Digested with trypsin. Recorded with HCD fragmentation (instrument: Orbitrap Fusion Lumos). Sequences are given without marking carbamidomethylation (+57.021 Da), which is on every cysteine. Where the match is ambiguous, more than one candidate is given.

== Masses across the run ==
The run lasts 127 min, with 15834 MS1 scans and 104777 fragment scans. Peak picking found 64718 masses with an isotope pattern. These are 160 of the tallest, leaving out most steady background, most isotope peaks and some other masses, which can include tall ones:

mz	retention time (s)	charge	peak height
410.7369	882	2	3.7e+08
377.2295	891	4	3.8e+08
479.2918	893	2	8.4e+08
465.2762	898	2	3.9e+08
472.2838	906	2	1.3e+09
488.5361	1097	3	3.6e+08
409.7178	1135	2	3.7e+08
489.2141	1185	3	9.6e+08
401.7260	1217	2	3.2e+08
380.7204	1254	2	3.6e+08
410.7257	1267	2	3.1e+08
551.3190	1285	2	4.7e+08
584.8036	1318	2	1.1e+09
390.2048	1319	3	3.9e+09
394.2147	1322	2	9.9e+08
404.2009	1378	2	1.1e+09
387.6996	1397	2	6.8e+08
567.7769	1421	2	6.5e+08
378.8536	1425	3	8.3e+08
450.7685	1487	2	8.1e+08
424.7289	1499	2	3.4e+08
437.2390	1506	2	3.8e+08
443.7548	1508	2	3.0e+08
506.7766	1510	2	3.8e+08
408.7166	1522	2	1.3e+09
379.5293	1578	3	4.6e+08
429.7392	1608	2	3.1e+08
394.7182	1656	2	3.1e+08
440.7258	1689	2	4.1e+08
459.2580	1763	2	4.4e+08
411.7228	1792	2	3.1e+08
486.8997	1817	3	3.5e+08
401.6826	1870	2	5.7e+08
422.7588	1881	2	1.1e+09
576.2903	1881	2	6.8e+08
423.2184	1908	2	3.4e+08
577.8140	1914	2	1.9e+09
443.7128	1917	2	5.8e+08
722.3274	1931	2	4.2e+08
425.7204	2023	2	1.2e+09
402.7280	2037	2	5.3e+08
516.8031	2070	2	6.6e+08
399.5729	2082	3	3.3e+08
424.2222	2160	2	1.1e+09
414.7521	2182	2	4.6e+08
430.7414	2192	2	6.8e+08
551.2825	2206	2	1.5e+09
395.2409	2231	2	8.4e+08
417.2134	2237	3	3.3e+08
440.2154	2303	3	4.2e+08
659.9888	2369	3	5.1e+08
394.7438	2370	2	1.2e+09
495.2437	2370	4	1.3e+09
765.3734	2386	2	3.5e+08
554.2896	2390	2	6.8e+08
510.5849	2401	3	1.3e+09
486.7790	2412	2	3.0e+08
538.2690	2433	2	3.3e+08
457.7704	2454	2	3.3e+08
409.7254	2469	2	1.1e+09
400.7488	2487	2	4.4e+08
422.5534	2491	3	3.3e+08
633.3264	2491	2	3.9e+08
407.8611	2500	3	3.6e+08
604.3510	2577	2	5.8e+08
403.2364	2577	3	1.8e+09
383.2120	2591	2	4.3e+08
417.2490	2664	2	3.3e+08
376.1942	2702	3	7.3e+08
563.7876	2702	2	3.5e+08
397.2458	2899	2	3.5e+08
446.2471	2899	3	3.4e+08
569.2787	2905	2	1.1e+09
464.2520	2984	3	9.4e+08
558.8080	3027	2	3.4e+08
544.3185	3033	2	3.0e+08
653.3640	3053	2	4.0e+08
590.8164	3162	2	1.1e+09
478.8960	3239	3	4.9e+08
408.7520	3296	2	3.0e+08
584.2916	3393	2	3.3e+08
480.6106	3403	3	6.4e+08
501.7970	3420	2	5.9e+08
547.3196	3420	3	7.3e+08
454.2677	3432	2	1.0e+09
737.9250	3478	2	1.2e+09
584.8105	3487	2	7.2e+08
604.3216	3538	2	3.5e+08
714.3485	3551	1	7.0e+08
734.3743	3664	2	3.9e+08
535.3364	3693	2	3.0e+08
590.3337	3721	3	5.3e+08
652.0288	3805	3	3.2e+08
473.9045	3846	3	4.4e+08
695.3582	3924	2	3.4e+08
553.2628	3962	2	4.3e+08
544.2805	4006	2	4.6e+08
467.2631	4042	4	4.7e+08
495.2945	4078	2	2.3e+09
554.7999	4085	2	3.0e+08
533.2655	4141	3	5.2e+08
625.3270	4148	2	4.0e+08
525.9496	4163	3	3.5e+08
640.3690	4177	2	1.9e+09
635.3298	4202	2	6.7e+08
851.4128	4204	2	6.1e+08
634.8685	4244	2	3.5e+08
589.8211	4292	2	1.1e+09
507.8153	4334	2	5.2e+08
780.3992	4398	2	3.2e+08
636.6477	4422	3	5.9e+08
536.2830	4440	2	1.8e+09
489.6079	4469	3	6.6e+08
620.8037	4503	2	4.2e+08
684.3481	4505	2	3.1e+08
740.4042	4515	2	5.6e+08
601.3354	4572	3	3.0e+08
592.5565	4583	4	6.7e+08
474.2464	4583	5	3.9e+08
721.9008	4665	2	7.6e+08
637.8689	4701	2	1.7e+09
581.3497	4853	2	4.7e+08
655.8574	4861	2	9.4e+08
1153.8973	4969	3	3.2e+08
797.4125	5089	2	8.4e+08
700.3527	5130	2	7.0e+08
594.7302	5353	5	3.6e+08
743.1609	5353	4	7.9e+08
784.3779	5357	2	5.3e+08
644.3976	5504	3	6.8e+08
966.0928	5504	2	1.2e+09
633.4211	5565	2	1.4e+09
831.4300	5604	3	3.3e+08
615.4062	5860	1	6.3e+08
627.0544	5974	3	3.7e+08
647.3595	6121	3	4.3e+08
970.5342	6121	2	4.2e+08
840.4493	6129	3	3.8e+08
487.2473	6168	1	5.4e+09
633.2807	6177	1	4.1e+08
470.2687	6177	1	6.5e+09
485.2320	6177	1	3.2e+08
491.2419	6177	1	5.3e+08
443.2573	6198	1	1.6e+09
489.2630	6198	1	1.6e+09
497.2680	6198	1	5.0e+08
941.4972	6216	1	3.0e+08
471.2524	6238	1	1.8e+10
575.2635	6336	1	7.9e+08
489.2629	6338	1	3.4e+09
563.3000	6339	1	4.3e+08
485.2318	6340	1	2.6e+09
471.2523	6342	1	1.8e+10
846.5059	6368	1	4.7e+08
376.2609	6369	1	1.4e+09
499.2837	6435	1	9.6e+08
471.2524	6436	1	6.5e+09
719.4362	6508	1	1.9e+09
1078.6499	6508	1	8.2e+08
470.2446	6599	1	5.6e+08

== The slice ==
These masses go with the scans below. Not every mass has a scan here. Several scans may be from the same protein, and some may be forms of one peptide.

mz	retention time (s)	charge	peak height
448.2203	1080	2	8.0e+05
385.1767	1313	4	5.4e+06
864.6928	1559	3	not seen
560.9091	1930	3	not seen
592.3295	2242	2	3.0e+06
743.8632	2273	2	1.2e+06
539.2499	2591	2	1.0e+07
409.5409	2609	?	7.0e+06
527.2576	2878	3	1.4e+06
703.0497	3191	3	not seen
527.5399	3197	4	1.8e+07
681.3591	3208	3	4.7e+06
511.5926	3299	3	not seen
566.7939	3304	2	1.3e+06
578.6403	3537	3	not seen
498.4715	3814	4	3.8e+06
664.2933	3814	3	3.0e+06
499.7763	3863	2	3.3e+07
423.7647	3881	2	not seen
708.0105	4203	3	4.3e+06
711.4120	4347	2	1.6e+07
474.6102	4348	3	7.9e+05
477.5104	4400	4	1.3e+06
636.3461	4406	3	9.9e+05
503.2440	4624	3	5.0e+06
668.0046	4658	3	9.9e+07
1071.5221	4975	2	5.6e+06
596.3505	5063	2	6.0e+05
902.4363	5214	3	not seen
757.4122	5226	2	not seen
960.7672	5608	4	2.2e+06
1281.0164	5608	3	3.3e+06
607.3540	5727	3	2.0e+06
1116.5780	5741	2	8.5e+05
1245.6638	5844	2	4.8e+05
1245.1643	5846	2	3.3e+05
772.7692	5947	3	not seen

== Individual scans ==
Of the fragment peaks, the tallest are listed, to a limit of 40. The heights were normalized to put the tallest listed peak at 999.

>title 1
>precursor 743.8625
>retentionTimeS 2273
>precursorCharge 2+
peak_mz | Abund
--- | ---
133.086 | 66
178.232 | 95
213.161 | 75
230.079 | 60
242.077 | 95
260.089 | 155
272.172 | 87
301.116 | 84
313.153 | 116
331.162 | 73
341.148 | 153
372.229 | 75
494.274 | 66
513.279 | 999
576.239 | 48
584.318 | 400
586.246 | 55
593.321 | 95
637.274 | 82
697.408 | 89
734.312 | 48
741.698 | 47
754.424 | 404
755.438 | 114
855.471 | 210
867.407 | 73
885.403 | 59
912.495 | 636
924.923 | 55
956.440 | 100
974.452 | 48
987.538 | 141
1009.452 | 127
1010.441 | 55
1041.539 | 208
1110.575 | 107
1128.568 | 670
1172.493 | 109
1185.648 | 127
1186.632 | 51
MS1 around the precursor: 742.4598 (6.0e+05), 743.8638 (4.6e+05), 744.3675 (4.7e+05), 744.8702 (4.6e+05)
Peak annotations: 513.28 (y5), 1128.57 (y12), 912.50 (y10), 754.42 (y8), 584.32 (y6), 855.47 (y9), 1041.54 (y11), 260.09 (b3), 341.15 (b4-H2O), 313.15 (int APGS), 1110.58 (y12-H2O), 956.44 (b11-H2O), 242.08 (b3-H2O), 697.41 (y7), 272.17 (y2), 885.40 (b10-H2O), 974.45 (b11)
Best match: GDSVSQ[+0.9840]GTGLAPGSPR
ID confidence: very high, 99%

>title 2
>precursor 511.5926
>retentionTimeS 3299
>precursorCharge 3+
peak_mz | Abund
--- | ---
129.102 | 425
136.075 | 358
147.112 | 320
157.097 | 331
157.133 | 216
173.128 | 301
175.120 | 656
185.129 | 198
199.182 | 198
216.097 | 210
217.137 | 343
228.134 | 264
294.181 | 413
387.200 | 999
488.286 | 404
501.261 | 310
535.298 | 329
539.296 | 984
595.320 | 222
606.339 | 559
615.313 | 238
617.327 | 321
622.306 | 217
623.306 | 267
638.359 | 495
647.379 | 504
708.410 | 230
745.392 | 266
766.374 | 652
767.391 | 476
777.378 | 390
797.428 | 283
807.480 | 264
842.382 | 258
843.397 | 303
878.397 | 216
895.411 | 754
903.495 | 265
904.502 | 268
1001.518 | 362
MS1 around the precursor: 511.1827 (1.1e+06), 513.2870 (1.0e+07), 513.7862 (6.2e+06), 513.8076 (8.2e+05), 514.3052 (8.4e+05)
Peak annotations: 539.30 (b5), 895.41 (y7), 175.12 (y1), 766.37 (y6), 606.34 (y5), 638.36 (b6), 767.39 (b7), 535.30 (y4), 878.40 (y7-NH3)
Best match: GRDPLVECANFVR
ID confidence: very high, 99%

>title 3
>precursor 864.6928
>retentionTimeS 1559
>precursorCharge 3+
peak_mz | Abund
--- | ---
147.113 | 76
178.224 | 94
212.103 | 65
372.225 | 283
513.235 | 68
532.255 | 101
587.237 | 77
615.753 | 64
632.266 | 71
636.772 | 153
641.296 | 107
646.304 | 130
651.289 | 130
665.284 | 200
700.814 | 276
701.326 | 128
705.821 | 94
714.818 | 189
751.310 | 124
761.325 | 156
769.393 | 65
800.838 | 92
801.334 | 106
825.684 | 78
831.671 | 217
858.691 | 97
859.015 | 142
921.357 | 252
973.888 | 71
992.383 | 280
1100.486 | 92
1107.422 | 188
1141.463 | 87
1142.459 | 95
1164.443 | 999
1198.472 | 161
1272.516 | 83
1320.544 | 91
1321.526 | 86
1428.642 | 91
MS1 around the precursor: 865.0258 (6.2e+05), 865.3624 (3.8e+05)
Peak annotations: 1164.44 (y10), 372.23 (y3), 992.38 (y8), 921.36 (y7), 831.67 (y23+++), 665.28 (b13++), 714.82 (b14++), 1107.42 (y9), 1198.47 (y22++), 761.33 (y6), 636.77 (b12++), 859.02 (precursor-NH3+++), 646.30 (y5), 641.30 (b6), 801.33 (b16++ 13C), 532.26 (y4), 858.69 (precursor-H2O+++), 705.82 (b14-H2O++), 1100.49 (b10), 800.84 (b16++), 1320.54 (y12), 1428.64 (b14), 1141.46 (y21++), 147.11 (y1), 632.27 (y11++), 973.89 (b19++), 513.24 (b5), 769.39 (b7), 212.10 (int PN)
Best match: VPNSDQKDTDGDGVGDACDNCPQK
ID confidence: very high, 99%

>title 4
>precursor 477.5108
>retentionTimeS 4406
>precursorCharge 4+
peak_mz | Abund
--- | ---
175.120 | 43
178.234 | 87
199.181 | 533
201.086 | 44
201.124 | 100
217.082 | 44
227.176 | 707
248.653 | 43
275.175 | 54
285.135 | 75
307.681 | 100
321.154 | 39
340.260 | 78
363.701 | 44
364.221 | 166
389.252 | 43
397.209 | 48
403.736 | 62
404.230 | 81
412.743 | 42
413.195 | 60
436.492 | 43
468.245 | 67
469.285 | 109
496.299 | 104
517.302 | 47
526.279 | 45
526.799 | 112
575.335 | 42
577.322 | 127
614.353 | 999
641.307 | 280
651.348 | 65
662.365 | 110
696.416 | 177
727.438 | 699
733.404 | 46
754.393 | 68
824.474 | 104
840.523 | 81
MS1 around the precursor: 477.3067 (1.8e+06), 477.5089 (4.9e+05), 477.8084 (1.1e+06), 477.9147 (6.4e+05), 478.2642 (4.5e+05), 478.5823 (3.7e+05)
Peak annotations: 641.31 (b5), 696.42 (y6), 577.32 (y10++), 526.80 (y9++), 469.29 (y8++), 496.30 (y4), 824.47 (y7), 404.23 (y7-NH3++), 285.14 (b2), 754.39 (b6), 403.74 (y7-H2O++), 413.20 (b3), 526.28 (b4), 175.12 (y1), 248.65 (y4++), 412.74 (y7++), 321.15 (b5++)
Best match: FHQLDITDLQSIHALR
ID confidence: very high, 99%
Probably mixed in: AELADQAASWLTR (3+, m/z 477.91): 201.09 (b2), 389.25 (y3), 575.34 (y4), 662.37 (y5), 733.40 (y6)

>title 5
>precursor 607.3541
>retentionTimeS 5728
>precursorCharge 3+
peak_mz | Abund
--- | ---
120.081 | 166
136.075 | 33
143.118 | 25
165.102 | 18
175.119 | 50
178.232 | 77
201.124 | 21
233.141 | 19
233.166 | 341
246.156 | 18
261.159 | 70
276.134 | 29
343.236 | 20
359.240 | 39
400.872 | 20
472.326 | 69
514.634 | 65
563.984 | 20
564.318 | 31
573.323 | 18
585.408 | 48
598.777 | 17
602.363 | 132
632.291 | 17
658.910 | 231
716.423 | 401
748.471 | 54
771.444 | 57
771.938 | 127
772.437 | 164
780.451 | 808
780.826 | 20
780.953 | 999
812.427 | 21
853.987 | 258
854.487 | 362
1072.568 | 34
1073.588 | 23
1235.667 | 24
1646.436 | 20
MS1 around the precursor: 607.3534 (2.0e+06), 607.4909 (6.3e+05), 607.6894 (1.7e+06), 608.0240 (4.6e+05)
Peak annotations: 780.95 (y13++ 13C), 780.45 (y13++), 716.42 (y12++), 854.49 (y14++ 13C), 233.17 (a2), 853.99 (y14++), 658.91 (y11++), 120.08 (imm F), 772.44 (y13-NH3++ 13C), 602.36 (y10++), 771.94 (y13-NH3++), 261.16 (b2), 472.33 (y4), 771.44 (y13-H2O++), 748.47 (y6), 175.12 (y1), 585.41 (y5), 359.24 (y3), 136.08 (imm Y), 276.13 (int FQ), 246.16 (y2)
Best match: LFQDLGRLEYLLLAR
ID confidence: very high, 99%

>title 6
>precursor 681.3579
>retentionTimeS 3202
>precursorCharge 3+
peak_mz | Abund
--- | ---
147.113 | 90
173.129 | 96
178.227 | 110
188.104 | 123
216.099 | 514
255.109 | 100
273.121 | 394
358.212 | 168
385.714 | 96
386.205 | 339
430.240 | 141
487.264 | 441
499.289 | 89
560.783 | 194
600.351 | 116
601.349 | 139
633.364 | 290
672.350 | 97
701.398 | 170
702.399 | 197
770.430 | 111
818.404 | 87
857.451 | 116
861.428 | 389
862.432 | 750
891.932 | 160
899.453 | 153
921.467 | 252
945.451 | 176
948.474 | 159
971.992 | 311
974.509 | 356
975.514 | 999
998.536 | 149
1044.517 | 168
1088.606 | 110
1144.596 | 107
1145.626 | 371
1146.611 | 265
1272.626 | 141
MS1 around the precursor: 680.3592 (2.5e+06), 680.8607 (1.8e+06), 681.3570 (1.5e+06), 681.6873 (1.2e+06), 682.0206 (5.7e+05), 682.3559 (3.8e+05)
Peak annotations: 971.99 (y17++), 633.36 (y5), 921.47 (y16++), 945.45 (b9), 1044.52 (b10), 891.93 (b16++), 948.47 (b17++), 998.54 (y8), 1272.63 (b12), 770.43 (y6), 385.71 (y6++), 173.13 (a2), 147.11 (y1), 818.40 (b15++)
Best match: VTEARPGSM[+15.9949]VVEHPEFLK
ID confidence: high, 90%
Probably mixed in: NTGIICTIGPASR (2+, m/z 680.36): 216.10 (b2), 273.12 (b3), 386.21 (b4), 430.24 (y4), 487.26 (y5), 499.29 (b5), 600.35 (y6), 701.40 (y7), 861.43 (y8), 974.51 (y9)

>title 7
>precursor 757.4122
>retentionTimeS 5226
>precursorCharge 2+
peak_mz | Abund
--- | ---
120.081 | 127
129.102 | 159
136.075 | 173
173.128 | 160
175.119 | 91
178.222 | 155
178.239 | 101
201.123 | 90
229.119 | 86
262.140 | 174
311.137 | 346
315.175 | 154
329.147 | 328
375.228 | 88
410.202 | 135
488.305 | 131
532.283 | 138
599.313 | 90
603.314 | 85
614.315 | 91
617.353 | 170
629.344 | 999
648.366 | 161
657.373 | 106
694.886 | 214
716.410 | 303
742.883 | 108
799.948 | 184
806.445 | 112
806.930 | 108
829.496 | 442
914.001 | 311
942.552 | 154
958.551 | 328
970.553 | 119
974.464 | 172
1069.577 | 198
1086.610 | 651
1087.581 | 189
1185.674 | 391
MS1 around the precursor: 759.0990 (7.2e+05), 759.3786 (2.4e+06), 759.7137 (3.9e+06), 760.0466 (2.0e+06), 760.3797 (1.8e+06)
Peak annotations: 1086.61 (y9), 829.50 (y7), 1185.67 (y10), 311.14 (b3-H2O), 958.55 (y8), 329.15 (b3), 1069.58 (y9-NH3), 262.14 (y2), 617.35 (y5), 648.37 (y11-H2O++), 129.10 (y1-H2O), 410.20 (b4-H2O), 488.31 (y4), 657.37 (y11++), 201.12 (int VE-CO), 375.23 (y3), 229.12 (int VE)
Best match: EAQVQELVELIDK
ID confidence: very high, 99%

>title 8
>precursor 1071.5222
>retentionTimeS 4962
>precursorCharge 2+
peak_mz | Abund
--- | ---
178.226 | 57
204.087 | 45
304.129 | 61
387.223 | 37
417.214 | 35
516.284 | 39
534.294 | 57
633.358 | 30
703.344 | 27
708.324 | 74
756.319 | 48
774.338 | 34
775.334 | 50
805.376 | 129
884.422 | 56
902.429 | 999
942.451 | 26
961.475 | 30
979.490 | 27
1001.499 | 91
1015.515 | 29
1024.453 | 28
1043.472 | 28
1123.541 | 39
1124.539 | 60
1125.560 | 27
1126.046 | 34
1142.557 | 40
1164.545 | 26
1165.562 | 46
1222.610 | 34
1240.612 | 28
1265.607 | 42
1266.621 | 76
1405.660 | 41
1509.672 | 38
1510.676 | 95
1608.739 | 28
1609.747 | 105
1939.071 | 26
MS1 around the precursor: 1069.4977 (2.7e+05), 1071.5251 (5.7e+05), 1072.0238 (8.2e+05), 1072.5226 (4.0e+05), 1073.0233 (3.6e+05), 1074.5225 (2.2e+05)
Peak annotations: 902.43 (y8), 805.38 (y7), 1001.50 (y9), 708.32 (y6), 304.13 (b3-H2O), 534.29 (b5), 884.42 (y8-H2O), 1265.61 (y11), 1123.54 (b10-H2O), 516.28 (b5-H2O), 1509.67 (y13), 387.22 (int SSLV), 417.21 (b4-H2O), 1222.61 (b11-H2O), 633.36 (b6), 1240.61 (b11), 1608.74 (y14), 1164.55 (y10)
Best match: FSSLVVDETYVPPPFSDDK
ID confidence: high, 90%

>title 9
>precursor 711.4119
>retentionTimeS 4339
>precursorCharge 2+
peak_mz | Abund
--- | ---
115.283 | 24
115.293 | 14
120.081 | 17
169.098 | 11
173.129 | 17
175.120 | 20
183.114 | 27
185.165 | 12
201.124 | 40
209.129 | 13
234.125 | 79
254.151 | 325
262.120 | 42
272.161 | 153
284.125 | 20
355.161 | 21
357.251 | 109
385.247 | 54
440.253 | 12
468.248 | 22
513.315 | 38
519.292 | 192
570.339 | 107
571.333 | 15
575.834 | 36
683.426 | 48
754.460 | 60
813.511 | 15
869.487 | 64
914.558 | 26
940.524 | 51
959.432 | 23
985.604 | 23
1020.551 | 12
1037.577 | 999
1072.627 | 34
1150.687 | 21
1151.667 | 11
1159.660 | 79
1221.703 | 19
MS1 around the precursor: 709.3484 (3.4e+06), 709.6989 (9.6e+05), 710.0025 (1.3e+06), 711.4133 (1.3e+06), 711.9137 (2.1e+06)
Peak annotations: 1037.58 (y10), 254.15 (b3-H2O), 519.29 (y10++), 272.16 (b3), 357.25 (a4), 570.34 (y5), 869.49 (y8), 754.46 (y7), 385.25 (b4), 940.52 (y9), 683.43 (y6), 201.12 (b2), 513.32 (y4), 575.83 (y11++), 183.11 (b2-H2O), 468.25 (int PADAL), 355.16 (int PADA), 284.13 (int PAD), 175.12 (y1), 1221.70 (y12), 173.13 (a2), 1020.55 (y10-NH3), 169.10 (int PA)
Best match: LSALPADALGPLQR
ID confidence: very high, 99%

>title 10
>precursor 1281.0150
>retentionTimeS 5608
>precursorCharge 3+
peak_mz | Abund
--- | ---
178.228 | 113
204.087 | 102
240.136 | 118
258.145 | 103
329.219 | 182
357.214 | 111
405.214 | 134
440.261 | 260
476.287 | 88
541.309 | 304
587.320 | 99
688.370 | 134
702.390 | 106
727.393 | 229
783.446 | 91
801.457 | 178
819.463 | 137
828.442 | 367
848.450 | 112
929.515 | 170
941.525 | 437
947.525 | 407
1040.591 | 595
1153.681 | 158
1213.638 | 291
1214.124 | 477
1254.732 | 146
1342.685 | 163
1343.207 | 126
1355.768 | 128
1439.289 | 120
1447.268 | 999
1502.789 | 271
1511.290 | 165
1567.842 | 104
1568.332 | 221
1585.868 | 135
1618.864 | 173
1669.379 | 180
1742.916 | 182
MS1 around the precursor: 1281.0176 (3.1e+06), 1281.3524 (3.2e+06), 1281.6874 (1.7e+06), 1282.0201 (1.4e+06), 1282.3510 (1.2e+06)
Peak annotations: 1040.59 (y9), 1214.12 (y21++), 941.53 (y8), 947.53 (b9), 828.44 (y7), 541.31 (y5), 1502.79 (y27-H2O++), 440.26 (y4), 727.39 (y6), 1568.33 (y28++), 1742.92 (y31++), 329.22 (a4), 1669.38 (y30++), 801.46 (b8-H2O), 1618.86 (y29++), 929.52 (b9-H2O), 1342.69 (y24++), 1153.68 (y10), 1254.73 (y11), 819.46 (b8), 1585.87 (y14), 688.37 (b7-H2O), 405.21 (int TGVF), 1355.77 (y12), 240.14 (b3-H2O), 357.21 (b4), 1567.84 (y14-H2O), 258.15 (b3), 587.32 (b6-H2O)
Best match: VTGVFTTLQPLGSIPHYN[+0.9840]TEVTETTIVITWTPAPR
ID confidence: high, 85%
Other candidates: none of these, very low, 15%

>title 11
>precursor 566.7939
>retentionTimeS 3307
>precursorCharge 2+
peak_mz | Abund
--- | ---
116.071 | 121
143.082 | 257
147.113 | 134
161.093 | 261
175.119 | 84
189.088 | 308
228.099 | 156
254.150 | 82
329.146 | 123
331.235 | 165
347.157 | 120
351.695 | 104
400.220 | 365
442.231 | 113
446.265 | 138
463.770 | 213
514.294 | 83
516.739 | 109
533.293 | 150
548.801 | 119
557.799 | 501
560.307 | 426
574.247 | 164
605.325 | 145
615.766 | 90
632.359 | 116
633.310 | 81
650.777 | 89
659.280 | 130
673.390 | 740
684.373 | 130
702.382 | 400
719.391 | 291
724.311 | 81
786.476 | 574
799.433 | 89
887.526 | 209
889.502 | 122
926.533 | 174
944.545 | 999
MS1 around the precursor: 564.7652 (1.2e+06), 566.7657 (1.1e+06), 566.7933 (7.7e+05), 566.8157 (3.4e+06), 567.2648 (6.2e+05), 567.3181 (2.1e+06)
Peak annotations: 557.80 (precursor-H2O++), 719.39 (y6), 533.29 (y4), 889.50 (y8), 632.36 (y5), 175.12 (y1)
Best match: QDGLSVMINR
ID confidence: high, 90%

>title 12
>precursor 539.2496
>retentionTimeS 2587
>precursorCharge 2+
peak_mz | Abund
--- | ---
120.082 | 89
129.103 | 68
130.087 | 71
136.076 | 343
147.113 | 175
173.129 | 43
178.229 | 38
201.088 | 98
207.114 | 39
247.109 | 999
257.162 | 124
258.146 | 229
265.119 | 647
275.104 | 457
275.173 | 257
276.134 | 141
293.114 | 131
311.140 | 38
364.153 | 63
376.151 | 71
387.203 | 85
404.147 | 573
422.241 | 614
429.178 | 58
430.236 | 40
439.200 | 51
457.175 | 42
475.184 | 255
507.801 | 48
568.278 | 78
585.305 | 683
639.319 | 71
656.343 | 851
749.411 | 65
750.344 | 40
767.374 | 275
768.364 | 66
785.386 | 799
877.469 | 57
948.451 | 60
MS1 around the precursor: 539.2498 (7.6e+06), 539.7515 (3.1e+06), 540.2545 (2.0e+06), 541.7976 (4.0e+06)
Peak annotations: 656.34 (y5), 785.39 (y6), 585.31 (y4), 265.12 (a2), 422.24 (y3), 404.15 (b3-H2O), 275.10 (b2-H2O), 136.08 (imm Y), 767.37 (y6-H2O), 275.17 (y2), 475.18 (b4-H2O), 258.15 (y2-NH3), 147.11 (y1), 276.13 (int FQ), 293.11 (b2), 257.16 (y2-H2O), 201.09 (int EA), 120.08 (imm F), 568.28 (y4-NH3), 130.09 (y1-NH3), 639.32 (y5-NH3), 129.10 (y1-H2O), 768.36 (y6-NH3), 364.15 (int YEA), 948.45 (y7), 439.20 (int YFQ), 311.14 (int YF)
Best match: EYEAYFQK
ID confidence: very high, 99%

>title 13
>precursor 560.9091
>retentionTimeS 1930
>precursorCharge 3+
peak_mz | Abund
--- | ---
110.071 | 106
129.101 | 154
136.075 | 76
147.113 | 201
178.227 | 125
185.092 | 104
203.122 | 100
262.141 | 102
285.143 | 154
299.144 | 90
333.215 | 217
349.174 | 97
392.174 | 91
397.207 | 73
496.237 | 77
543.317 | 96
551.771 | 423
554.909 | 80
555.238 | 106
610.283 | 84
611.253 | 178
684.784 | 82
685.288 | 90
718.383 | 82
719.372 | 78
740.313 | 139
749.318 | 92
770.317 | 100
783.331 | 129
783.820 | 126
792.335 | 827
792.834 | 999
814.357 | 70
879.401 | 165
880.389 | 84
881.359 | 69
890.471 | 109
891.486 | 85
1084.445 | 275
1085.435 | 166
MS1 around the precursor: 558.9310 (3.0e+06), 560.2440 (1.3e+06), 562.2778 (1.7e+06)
Peak annotations: 792.83 (y13++ 13C), 792.34 (y13++), 1084.45 (y9), 147.11 (y1), 611.25 (y10++), 129.10 (y1-H2O), 740.31 (y12-NH3++), 783.33 (b7), 783.82 (y13-NH3++), 555.24 (precursor-NH3+++), 110.07 (imm H), 185.09 (b2), 262.14 (y2), 770.32 (y6), 349.17 (y3), 392.17 (b7++), 685.29 (y11++ 13C), 299.14 (b5++), 610.28 (y5), 684.78 (y11++), 554.91 (precursor-H2O+++), 496.24 (y4), 881.36 (y7-NH3)
Best match: PSQFHGEQCNFSDK
ID confidence: very high, 99%

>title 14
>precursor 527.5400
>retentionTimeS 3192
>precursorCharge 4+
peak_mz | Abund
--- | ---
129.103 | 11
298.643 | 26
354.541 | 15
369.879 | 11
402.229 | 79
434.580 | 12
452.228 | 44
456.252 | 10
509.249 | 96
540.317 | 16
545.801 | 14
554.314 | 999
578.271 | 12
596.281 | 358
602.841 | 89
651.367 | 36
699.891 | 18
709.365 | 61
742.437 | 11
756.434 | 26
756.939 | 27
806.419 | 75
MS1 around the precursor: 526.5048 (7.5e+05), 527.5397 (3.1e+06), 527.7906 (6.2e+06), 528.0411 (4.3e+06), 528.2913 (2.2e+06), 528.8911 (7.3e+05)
Peak annotations: 554.31 (b10++), 596.28 (y6), 509.25 (y5), 602.84 (b11++), 402.23 (b11+++), 806.42 (y8), 709.37 (y7), 452.23 (y4), 651.37 (b12++), 756.94 (b14++ 13C), 298.64 (y6++), 756.43 (b14++), 699.89 (b13++), 545.80 (b10-NH3++), 578.27 (y6-H2O), 434.58 (b12+++), 369.88 (b10+++), 456.25 (b8++)
Best match: KEEAPSLRPVPPPISGGGYR
ID confidence: high, 90%

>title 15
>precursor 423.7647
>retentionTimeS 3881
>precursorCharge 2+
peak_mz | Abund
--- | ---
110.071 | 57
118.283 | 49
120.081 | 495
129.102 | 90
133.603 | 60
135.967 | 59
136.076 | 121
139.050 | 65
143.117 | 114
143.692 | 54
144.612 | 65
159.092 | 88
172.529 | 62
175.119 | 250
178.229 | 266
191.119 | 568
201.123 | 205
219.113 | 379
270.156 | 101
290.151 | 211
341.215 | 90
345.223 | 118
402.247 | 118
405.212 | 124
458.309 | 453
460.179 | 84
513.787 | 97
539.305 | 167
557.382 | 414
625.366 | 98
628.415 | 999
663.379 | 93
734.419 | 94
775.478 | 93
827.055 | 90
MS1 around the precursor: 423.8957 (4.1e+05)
Peak annotations: 628.42 (y6), 191.12 (a2), 120.08 (imm F), 458.31 (y4), 557.38 (y5), 219.11 (b2), 175.12 (y1), 290.15 (b3), 345.22 (y3), 775.48 (y7)
Best match: AFAVIGIR
ID confidence: very high, 99%

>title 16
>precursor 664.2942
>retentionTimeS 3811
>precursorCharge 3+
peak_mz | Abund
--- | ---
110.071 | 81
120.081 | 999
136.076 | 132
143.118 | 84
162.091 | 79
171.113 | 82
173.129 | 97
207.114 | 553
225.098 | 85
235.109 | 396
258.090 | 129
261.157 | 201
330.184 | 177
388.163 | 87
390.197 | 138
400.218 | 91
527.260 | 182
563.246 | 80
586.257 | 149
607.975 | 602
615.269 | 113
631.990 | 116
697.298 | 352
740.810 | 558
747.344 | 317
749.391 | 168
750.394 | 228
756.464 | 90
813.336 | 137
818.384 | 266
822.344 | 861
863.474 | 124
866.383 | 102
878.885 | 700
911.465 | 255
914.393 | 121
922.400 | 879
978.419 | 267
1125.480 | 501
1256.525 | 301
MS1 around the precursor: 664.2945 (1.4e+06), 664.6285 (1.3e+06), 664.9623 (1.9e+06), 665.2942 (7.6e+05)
Peak annotations: 120.08 (imm F), 922.40 (y16++), 822.34 (y14++), 878.89 (y15++), 740.81 (y13++), 207.11 (a2), 1125.48 (y10), 235.11 (b2), 697.30 (y12++), 747.34 (y7), 1256.53 (y11), 978.42 (y9), 818.38 (y8), 261.16 (y3), 527.26 (y5), 330.18 (b3-H2O), 586.26 (y15+++), 390.20 (y4), 813.34 (y14-H2O++), 136.08 (imm Y), 615.27 (y16+++), 866.38 (b7), 388.16 (int YSH), 225.10 (int SH), 110.07 (imm H), 563.25 (y10++)
Best match: FSIYSHMFCAGYHEGGK
ID confidence: very high, 99%

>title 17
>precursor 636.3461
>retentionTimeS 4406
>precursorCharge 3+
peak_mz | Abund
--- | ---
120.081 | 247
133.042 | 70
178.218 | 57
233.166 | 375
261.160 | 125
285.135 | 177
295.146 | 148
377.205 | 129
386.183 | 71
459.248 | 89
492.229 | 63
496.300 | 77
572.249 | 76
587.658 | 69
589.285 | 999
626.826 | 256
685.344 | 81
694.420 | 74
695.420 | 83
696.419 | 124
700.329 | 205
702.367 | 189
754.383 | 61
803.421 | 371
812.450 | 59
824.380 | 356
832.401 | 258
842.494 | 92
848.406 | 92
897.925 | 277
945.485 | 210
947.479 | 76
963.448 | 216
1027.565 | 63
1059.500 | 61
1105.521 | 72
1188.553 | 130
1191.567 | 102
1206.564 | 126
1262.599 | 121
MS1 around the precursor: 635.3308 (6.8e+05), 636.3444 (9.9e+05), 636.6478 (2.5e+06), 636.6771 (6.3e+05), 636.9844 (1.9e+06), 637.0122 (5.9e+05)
The same neutral mass as scan 4, in a different charge state and at about the same time. Recurring here: that scan's b2, b6, y4 and y6.
Peak annotations: 803.42 (y14-NH3++), 120.08 (imm F), 285.14 (b2), 696.42 (y6), 496.30 (y4), 754.38 (b6)
Best match: FHQLDITDLQSIHALR
ID confidence: high, 90%
Probably mixed in: LFTFHADICTLPDTEK (3+, m/z 636.65): 261.16 (b2), 377.21 (y3), 492.23 (y4), 589.29 (y5), 702.37 (y6), 832.40 (b7), 945.49 (b8), 963.45 (y8), 1105.52 (b9), 1206.56 (b10), 1262.60 (y11)

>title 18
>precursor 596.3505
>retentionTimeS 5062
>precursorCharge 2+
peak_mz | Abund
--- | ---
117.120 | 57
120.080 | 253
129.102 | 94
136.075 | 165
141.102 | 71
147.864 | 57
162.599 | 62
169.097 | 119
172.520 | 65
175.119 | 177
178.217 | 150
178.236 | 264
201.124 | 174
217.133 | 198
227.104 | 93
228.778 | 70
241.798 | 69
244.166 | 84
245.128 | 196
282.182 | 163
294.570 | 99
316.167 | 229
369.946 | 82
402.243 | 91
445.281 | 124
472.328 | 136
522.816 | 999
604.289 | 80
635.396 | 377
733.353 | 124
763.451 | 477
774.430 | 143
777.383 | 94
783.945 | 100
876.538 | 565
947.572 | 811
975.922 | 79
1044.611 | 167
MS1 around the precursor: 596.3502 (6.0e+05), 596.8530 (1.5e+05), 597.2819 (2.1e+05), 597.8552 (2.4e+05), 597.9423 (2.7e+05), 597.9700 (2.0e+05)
Peak annotations: 522.82 (y9++), 947.57 (y8), 876.54 (y7), 763.45 (y6), 635.40 (y5), 120.08 (imm F), 316.17 (b3), 217.13 (a2), 245.13 (b2), 175.12 (y1), 1044.61 (y9), 136.08 (imm Y), 282.18 (int PAL), 472.33 (y4), 169.10 (int PA), 141.10 (int PA-CO)
Best match: FPALQYLALR
ID confidence: very high, 99%

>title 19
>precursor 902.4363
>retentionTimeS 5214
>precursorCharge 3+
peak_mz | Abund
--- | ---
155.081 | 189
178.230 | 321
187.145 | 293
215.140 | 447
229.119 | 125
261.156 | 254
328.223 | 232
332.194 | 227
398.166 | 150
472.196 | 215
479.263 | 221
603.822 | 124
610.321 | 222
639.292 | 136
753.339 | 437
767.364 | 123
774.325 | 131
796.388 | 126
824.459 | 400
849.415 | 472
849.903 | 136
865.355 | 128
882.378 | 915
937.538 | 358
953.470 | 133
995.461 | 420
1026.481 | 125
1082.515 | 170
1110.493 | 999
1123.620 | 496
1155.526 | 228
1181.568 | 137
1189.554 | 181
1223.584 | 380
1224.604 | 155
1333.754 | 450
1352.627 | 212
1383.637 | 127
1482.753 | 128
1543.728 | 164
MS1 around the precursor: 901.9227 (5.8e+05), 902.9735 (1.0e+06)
Peak annotations: 1110.49 (y9), 882.38 (y7), 1123.62 (b11), 215.14 (b2), 753.34 (y6), 995.46 (y8), 824.46 (b8), 1223.58 (y10), 937.54 (b9), 187.15 (a2), 261.16 (y2), 328.22 (b3), 332.19 (y3), 610.32 (int PNGEVI), 479.26 (y4), 1352.63 (y11), 1189.55 (y21++), 398.17 (int PNGE), 639.29 (y5), 1482.75 (b14), 865.36 (y7-NH3), 229.12 (int EV)
Best match: TILPNGEVIADTEELDIENCFANK
ID confidence: very high, 99%

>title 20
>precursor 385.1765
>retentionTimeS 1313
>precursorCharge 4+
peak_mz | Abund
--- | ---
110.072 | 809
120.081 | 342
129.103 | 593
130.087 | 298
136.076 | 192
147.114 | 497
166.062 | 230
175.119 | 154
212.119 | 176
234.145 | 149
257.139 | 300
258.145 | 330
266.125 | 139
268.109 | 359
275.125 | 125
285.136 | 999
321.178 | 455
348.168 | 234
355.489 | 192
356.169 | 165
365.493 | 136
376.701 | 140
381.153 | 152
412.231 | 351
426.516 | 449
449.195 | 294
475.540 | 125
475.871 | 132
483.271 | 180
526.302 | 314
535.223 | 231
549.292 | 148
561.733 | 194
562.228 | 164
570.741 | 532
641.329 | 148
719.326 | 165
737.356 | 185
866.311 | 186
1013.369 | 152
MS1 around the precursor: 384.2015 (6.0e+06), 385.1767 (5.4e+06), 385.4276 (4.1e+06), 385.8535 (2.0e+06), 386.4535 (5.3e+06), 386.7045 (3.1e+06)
Peak annotations: 285.14 (int FH), 110.07 (imm H), 129.10 (y1-H2O), 570.74 (y10++), 147.11 (y1), 426.52 (y11+++), 412.23 (y3), 120.08 (imm F), 258.15 (y2-NH3), 257.14 (int FH-CO), 130.09 (y1-NH3), 449.20 (y7++), 535.22 (y9++), 561.73 (y10-H2O++), 737.36 (y6), 562.23 (y10-NH3++), 381.15 (int HAGD), 549.29 (y4), 266.13 (int HQ), 475.87 (y12+++ 13C), 275.13 (int HH), 475.54 (y12+++)
Best match: IFHAGDCGMHHQK
ID confidence: very high, 99%

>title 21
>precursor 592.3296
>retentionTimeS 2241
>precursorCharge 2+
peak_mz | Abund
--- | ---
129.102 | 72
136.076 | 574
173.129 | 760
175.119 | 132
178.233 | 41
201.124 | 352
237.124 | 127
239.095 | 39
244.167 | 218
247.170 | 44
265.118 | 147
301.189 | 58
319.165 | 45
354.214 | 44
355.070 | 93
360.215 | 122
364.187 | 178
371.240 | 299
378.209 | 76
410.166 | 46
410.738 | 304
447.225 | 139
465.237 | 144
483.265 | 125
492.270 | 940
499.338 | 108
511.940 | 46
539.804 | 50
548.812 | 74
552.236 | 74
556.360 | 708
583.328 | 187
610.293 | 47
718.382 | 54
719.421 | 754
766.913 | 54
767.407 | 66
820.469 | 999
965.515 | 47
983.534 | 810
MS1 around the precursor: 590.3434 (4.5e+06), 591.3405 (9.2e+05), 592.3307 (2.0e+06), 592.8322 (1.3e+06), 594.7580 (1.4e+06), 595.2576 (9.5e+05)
Peak annotations: 820.47 (y7), 492.27 (y8++), 983.53 (y8), 173.13 (a2), 719.42 (y6), 556.36 (y5), 136.08 (imm Y), 201.12 (b2), 410.74 (y7++), 371.24 (y3), 583.33 (precursor-H2O++), 364.19 (b3), 265.12 (int YT), 465.24 (b4), 447.23 (b4-H2O), 175.12 (y1), 237.12 (int YT-CO), 483.27 (y8-H2O++), 360.22 (y6++), 499.34 (y4), 548.81 (y9++), 539.80 (y9-H2O++), 965.52 (y8-H2O), 610.29 (b5-H2O), 354.21 (y3-NH3)
Best match: SLYTYGKPVR
ID confidence: very high, 99%

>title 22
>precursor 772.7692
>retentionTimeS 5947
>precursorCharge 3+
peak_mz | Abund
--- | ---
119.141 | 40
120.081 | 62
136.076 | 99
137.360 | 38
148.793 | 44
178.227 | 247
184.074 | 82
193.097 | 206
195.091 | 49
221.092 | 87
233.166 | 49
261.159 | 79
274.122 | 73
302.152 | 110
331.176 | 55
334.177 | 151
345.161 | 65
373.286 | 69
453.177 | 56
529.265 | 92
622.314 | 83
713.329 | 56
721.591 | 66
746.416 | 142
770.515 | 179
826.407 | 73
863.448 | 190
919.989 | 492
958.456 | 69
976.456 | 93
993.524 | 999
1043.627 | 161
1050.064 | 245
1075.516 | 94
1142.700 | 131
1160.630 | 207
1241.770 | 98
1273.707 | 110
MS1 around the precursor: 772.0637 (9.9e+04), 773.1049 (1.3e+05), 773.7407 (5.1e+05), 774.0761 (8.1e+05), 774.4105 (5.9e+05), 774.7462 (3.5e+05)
Peak annotations: 770.52 (y7), 1043.63 (y9), 1142.70 (y10), 136.08 (imm Y), 1241.77 (y11), 1075.52 (b11), 976.46 (b10), 274.12 (b2), 958.46 (b10-H2O), 373.29 (y3), 345.16 (b3)
Best match: CLAVGPGGYTVVVCIGQIVLLK
ID confidence: high, 90%

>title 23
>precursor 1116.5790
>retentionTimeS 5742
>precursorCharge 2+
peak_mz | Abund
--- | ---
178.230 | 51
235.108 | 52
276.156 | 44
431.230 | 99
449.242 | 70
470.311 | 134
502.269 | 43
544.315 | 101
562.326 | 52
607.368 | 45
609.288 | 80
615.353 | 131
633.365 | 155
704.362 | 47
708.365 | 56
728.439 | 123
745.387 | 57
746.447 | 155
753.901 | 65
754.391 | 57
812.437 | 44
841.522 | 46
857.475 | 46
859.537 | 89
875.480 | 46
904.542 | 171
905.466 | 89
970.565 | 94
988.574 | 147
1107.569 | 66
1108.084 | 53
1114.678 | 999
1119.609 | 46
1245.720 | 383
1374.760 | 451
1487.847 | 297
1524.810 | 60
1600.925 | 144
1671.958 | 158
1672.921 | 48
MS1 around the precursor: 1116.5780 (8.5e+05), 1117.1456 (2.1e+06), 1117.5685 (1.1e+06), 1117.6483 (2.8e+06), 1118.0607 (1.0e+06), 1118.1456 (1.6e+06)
Peak annotations: 905.47 (b16++), 609.29 (y6), 1107.57 (precursor-H2O++), 753.90 (b13-H2O++), 1524.81 (b13), 754.39 (b13-NH3++), 708.37 (y7), 704.36 (b12-H2O++), 276.16 (y3), 812.44 (b14++)
Best match: QKPQITEEQLETVVADFSGL
ID confidence: low, 60%
Other candidates: none of these, low, 40%

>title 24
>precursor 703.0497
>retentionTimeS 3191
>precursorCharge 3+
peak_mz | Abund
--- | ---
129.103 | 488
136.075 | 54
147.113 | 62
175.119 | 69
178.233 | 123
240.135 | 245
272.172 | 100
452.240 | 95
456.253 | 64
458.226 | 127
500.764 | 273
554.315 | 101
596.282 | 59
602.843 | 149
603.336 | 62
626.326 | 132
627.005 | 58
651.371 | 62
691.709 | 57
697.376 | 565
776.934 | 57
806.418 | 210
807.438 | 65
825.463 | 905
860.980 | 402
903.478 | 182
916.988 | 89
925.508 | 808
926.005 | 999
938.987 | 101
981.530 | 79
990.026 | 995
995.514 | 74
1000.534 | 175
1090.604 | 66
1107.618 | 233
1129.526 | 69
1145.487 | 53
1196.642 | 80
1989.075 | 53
The same neutral mass as scan 14, at another charge and at about the same time. The peaks in common include scan 14's b8++, b10++, b11++, b12++, y6 and y8.
Peak annotations: 926.01 (y18++ 13C), 990.03 (y19++), 825.46 (y16++), 925.51 (y18++), 697.38 (precursor-NH3+++), 860.98 (y17++), 500.76 (y10++), 240.14 (b2-H2O), 1107.62 (b10), 806.42 (y8), 903.48 (y9), 1000.53 (y10), 602.84 (b11++), 458.23 (b4), 554.32 (b10++), 452.24 (y9++), 916.99 (y18-NH3++), 1196.64 (y12), 175.12 (y1), 1090.60 (b10-NH3), 456.25 (b8++), 651.37 (b12++), 596.28 (y6), 776.93 (y15++), 136.08 (imm Y)
Best match: KEEAPSLRPVPPPISGGGYR
ID confidence: very high, 99%

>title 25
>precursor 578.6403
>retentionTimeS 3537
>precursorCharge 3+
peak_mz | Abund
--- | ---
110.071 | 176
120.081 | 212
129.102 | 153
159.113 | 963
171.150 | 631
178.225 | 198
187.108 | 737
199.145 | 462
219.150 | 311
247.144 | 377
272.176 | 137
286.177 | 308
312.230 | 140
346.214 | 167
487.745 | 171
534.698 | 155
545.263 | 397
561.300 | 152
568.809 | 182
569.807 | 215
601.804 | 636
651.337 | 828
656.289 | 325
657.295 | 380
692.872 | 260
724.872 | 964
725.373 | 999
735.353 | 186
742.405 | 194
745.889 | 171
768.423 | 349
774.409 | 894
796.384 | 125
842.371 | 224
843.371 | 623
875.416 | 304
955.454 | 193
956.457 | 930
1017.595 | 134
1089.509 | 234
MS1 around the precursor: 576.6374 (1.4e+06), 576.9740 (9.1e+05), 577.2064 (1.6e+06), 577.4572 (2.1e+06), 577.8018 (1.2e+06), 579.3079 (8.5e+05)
Peak annotations: 725.37 (y13++ 13C), 724.87 (y13++), 159.11 (a2), 774.41 (y14++), 651.34 (y12++), 187.11 (b2), 601.80 (y11++), 545.26 (y10++), 247.14 (int VF), 219.15 (int VF-CO), 286.18 (b3), 875.42 (y8), 692.87 (y13-CH4SO++), 1089.51 (y10), 569.81 (y11-CH4SO++), 120.08 (imm F), 742.41 (y14-CH4SO++), 110.07 (imm H), 487.75 (y9++), 346.21 (int VVF), 129.10 (y1-H2O)
Best match: SVVFVIDVSGSM[+15.9949]HGRK
ID confidence: high, 90%
Probably mixed in: VVLWGSDYSK (2+, m/z 577.30): 199.15 (b2), 312.23 (b3), 656.29 (y6), 842.37 (y7), 955.45 (y8)

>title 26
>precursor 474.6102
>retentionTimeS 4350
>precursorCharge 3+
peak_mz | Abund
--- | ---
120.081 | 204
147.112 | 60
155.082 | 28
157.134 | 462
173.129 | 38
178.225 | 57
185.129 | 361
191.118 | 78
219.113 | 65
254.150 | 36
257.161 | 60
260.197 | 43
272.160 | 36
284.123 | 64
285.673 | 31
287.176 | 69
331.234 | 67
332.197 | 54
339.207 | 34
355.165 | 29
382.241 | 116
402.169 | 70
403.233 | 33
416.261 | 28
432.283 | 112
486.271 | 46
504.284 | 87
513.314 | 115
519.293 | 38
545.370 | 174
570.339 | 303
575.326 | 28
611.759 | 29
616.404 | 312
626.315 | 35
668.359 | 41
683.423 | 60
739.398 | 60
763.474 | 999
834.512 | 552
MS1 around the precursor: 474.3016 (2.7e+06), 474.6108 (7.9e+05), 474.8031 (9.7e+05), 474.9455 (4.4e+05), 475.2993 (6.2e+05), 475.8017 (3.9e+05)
The same neutral mass as scan 9, in a different charge state and at about the same time. Recurring here: that scan's b3, y4, y5, y6 and y10++.
Peak annotations: 570.34 (y5), 513.31 (y4), 257.16 (y4++), 683.42 (y6), 739.40 (b8), 668.36 (b7), 519.29 (y10++), 173.13 (a2), 254.15 (b3-H2O), 272.16 (b3), 285.67 (y5++), 416.26 (y3)
Best match: LSALPADALGPLQR
ID confidence: very high, 98%
Probably mixed in: IAFAITAIK (2+, m/z 474.30): 147.11 (y1), 185.13 (b2), 260.20 (y2), 331.23 (y3), 332.20 (b3), 403.23 (b4), 432.28 (y4), 616.40 (y6), 763.47 (y7), 834.51 (y8)

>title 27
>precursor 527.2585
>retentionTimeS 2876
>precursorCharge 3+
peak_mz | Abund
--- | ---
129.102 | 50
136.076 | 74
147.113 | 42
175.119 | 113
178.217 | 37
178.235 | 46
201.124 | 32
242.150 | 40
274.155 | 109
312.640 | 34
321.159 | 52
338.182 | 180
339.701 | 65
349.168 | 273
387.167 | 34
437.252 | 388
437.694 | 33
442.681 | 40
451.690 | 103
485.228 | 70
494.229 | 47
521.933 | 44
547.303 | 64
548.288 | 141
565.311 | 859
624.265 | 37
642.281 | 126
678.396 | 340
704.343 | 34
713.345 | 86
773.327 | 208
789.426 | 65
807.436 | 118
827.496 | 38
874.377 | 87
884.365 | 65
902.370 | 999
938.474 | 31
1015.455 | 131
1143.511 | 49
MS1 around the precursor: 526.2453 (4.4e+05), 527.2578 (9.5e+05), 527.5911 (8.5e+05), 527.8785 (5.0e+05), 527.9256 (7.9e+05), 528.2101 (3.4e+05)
Peak annotations: 902.37 (b8), 565.31 (y4), 437.25 (y3), 678.40 (y5), 773.33 (b7), 338.18 (y2), 548.29 (y4-NH3), 1015.46 (b9), 642.28 (b6), 807.44 (y6), 175.12 (y1), 451.69 (b8++), 874.38 (a8), 713.35 (y11++), 136.08 (imm Y), 339.70 (y5++), 789.43 (y6-H2O), 884.37 (b8-H2O), 547.30 (y4-H2O), 321.16 (y2-NH3), 1143.51 (b10), 442.68 (b8-H2O++), 242.15 (int IQ), 312.64 (b6-H2O++), 387.17 (b7++), 704.34 (y11-H2O++), 938.47 (y7)
Best match: GPTRDDMEIQVYR
ID confidence: very high, 99%

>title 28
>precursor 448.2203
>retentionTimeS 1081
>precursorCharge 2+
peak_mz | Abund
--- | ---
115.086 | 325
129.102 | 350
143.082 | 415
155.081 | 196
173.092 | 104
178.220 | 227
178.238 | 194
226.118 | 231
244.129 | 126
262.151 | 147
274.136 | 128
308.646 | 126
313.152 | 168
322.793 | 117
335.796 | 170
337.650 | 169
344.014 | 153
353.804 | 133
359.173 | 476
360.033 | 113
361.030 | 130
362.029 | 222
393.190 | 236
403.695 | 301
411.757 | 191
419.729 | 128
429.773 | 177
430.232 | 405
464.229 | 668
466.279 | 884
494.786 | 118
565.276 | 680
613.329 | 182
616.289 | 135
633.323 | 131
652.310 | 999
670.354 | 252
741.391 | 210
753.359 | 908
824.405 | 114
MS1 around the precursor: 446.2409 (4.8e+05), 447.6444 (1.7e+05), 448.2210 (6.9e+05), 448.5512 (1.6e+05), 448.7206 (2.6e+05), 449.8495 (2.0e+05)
Peak annotations: 652.31 (y6), 753.36 (y7), 565.28 (y5), 464.23 (y4), 143.08 (b2), 115.09 (a2), 403.70 (y8-H2O++), 393.19 (y3), 226.12 (b3-H2O), 155.08 (int AT-H2O), 313.15 (b4-H2O), 262.15 (y2), 274.14 (y5-H2O++), 244.13 (b3), 824.41 (y8), 173.09 (int AT)
Best match: AATSTAMSR
ID confidence: very high, 99%

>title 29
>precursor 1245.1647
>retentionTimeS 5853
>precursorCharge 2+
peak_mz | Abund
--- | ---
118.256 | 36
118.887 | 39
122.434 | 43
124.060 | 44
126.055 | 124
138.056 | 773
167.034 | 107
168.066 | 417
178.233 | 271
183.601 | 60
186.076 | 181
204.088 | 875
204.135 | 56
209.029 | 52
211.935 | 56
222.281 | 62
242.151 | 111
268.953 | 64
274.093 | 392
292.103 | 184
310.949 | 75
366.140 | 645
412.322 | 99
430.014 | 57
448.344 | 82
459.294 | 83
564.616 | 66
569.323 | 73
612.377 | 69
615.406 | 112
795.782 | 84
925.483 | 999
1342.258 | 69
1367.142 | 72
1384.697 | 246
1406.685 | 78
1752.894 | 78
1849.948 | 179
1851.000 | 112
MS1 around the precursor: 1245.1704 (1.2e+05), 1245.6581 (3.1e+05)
Peak annotations: 925.48 (y18++), 1384.70 (y13), 1849.95 (y18), 242.15 (b2), 459.29 (y5), 1752.89 (y17), 569.32 (b5), 204.14 (y2)
Best match: LQLVDAPPASLPDLQDVEEALAGK
ID confidence: high, 90%

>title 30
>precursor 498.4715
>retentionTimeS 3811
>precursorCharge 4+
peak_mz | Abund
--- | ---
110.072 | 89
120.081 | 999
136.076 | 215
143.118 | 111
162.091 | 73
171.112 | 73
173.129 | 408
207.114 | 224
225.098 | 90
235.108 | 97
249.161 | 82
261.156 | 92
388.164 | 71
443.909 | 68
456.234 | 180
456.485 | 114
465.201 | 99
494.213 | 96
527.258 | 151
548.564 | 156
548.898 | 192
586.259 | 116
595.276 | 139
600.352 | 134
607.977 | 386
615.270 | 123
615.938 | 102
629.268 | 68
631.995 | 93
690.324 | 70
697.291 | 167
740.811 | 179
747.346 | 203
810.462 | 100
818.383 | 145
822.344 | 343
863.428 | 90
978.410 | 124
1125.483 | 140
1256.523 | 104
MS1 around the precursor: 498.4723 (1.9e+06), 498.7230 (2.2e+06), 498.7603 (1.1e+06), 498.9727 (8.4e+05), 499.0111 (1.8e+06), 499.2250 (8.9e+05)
The same neutral mass as scan 16, at another charge and at about the same time. The peaks in common include that scan's y9, y10, y11, y12++, y13++, y14++, y15+++ and y16+++.
Peak annotations: 120.08 (imm F), 822.34 (y14++), 207.11 (a2), 136.08 (imm Y), 747.35 (y7), 548.90 (y14+++ 13C), 740.81 (y13++), 697.29 (y12++), 548.56 (y14+++), 527.26 (y5), 818.38 (y8), 1125.48 (y10), 978.41 (y9), 615.27 (y16+++), 586.26 (y15+++), 1256.52 (y11), 465.20 (y12+++), 235.11 (b2), 494.21 (y13+++), 261.16 (y3), 225.10 (int SH), 110.07 (imm H), 388.16 (int YSH), 690.32 (y6)
Best match: FSIYSHMFCAGYHEGGK
ID confidence: very high, 99%

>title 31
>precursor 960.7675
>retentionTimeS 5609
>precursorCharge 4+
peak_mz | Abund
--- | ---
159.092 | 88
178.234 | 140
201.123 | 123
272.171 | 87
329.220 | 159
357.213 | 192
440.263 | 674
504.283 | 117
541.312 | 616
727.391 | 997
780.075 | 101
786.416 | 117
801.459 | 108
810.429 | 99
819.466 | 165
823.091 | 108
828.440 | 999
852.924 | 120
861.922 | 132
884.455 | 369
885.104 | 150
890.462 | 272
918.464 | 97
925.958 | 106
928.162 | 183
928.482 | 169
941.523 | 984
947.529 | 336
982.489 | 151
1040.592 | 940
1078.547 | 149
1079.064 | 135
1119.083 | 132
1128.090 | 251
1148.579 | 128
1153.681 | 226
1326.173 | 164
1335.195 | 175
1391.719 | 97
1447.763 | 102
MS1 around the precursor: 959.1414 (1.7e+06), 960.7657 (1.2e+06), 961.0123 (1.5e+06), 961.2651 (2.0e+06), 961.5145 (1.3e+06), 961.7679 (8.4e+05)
Relative to scan 10, the neutral mass is about 0.98 Da lighter. Shared peaks include scan 10's b9, y4, y5, y6, y7, y8, y9 and y10.
Peak annotations: 828.44 (y7), 727.39 (y6), 941.52 (y8), 1040.59 (y9), 440.26 (y4), 541.31 (y5), 947.53 (b9), 1128.09 (b21++), 1153.68 (y10), 357.21 (b4), 1335.20 (b25-H2O++), 819.47 (b8), 329.22 (a4), 1078.55 (b20++), 1119.08 (b21-H2O++), 201.12 (b2), 504.28 (b5), 801.46 (b8-H2O), 810.43 (y7-H2O), 1391.72 (b26-H2O++), 159.09 (imm W), 272.17 (y2)
Best match: VTGVFTTLQPLGSIPHYNTEVTETTIVITWTPAPR
ID confidence: high, 90%

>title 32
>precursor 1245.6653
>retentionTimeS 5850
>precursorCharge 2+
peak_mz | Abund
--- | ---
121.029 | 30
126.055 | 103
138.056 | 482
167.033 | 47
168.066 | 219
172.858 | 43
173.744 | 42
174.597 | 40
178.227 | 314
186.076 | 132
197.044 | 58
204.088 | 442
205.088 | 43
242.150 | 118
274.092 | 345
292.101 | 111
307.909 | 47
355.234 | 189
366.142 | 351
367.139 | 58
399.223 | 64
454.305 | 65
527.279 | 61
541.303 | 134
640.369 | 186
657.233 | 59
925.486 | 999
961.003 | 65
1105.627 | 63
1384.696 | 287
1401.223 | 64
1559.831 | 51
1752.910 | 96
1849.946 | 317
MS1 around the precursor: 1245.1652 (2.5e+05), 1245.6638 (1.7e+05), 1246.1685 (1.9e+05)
Peak annotations: 925.49 (y18++), 1849.95 (y18), 1384.70 (y13), 355.23 (b3), 640.37 (b6), 242.15 (b2), 1752.91 (y17), 454.31 (b4), 961.00 (y19++), 399.22 (int LVDA), 1105.63 (b11)
Best match: LQLVDAPPASLPDLQDVEEALAGK at M+1
ID confidence: high, 90%

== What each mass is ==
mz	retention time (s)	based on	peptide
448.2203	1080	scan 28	AATSTAMSR
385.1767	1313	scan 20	IFHAGDCGMHHQK
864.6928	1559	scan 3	VPNSDQKDTDGDGVGDACDNCPQK
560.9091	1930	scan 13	PSQFHGEQCNFSDK
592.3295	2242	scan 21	SLYTYGKPVR
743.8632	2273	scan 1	GDSVSQ[+0.9840]GTGLAPGSPR
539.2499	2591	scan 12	EYEAYFQK
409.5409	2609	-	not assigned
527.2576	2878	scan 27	GPTRDDMEIQVYR
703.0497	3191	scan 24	KEEAPSLRPVPPPISGGGYR
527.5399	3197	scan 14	KEEAPSLRPVPPPISGGGYR
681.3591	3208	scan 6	VTEARPGSM[+15.9949]VVEHPEFLK
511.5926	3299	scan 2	GRDPLVECANFVR
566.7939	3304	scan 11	QDGLSVMINR
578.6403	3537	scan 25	SVVFVIDVSGSM[+15.9949]HGRK
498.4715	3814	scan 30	FSIYSHMFCAGYHEGGK
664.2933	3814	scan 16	FSIYSHMFCAGYHEGGK
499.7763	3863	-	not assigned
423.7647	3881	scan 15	AFAVIGIR
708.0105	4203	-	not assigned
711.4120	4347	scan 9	LSALPADALGPLQR
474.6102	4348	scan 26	LSALPADALGPLQR
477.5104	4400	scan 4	FHQLDITDLQSIHALR
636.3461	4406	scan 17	FHQLDITDLQSIHALR
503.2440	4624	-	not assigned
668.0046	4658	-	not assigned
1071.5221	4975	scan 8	FSSLVVDETYVPPPFSDDK
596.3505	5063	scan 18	FPALQYLALR
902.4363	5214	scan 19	TILPNGEVIADTEELDIENCFANK
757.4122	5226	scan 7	EAQVQELVELIDK
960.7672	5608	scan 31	VTGVFTTLQPLGSIPHYNTEVTETTIVITWTPAPR
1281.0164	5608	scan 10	VTGVFTTLQPLGSIPHYN[+0.9840]TEVTETTIVITWTPAPR
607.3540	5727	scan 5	LFQDLGRLEYLLLAR
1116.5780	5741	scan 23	QKPQITEEQLETVVADFSGL (uncertain)
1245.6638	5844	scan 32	LQLVDAPPASLPDLQDVEEALAGK at M+1
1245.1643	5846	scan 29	LQLVDAPPASLPDLQDVEEALAGK
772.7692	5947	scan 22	CLAVGPGGYTVVVCIGQIVLLK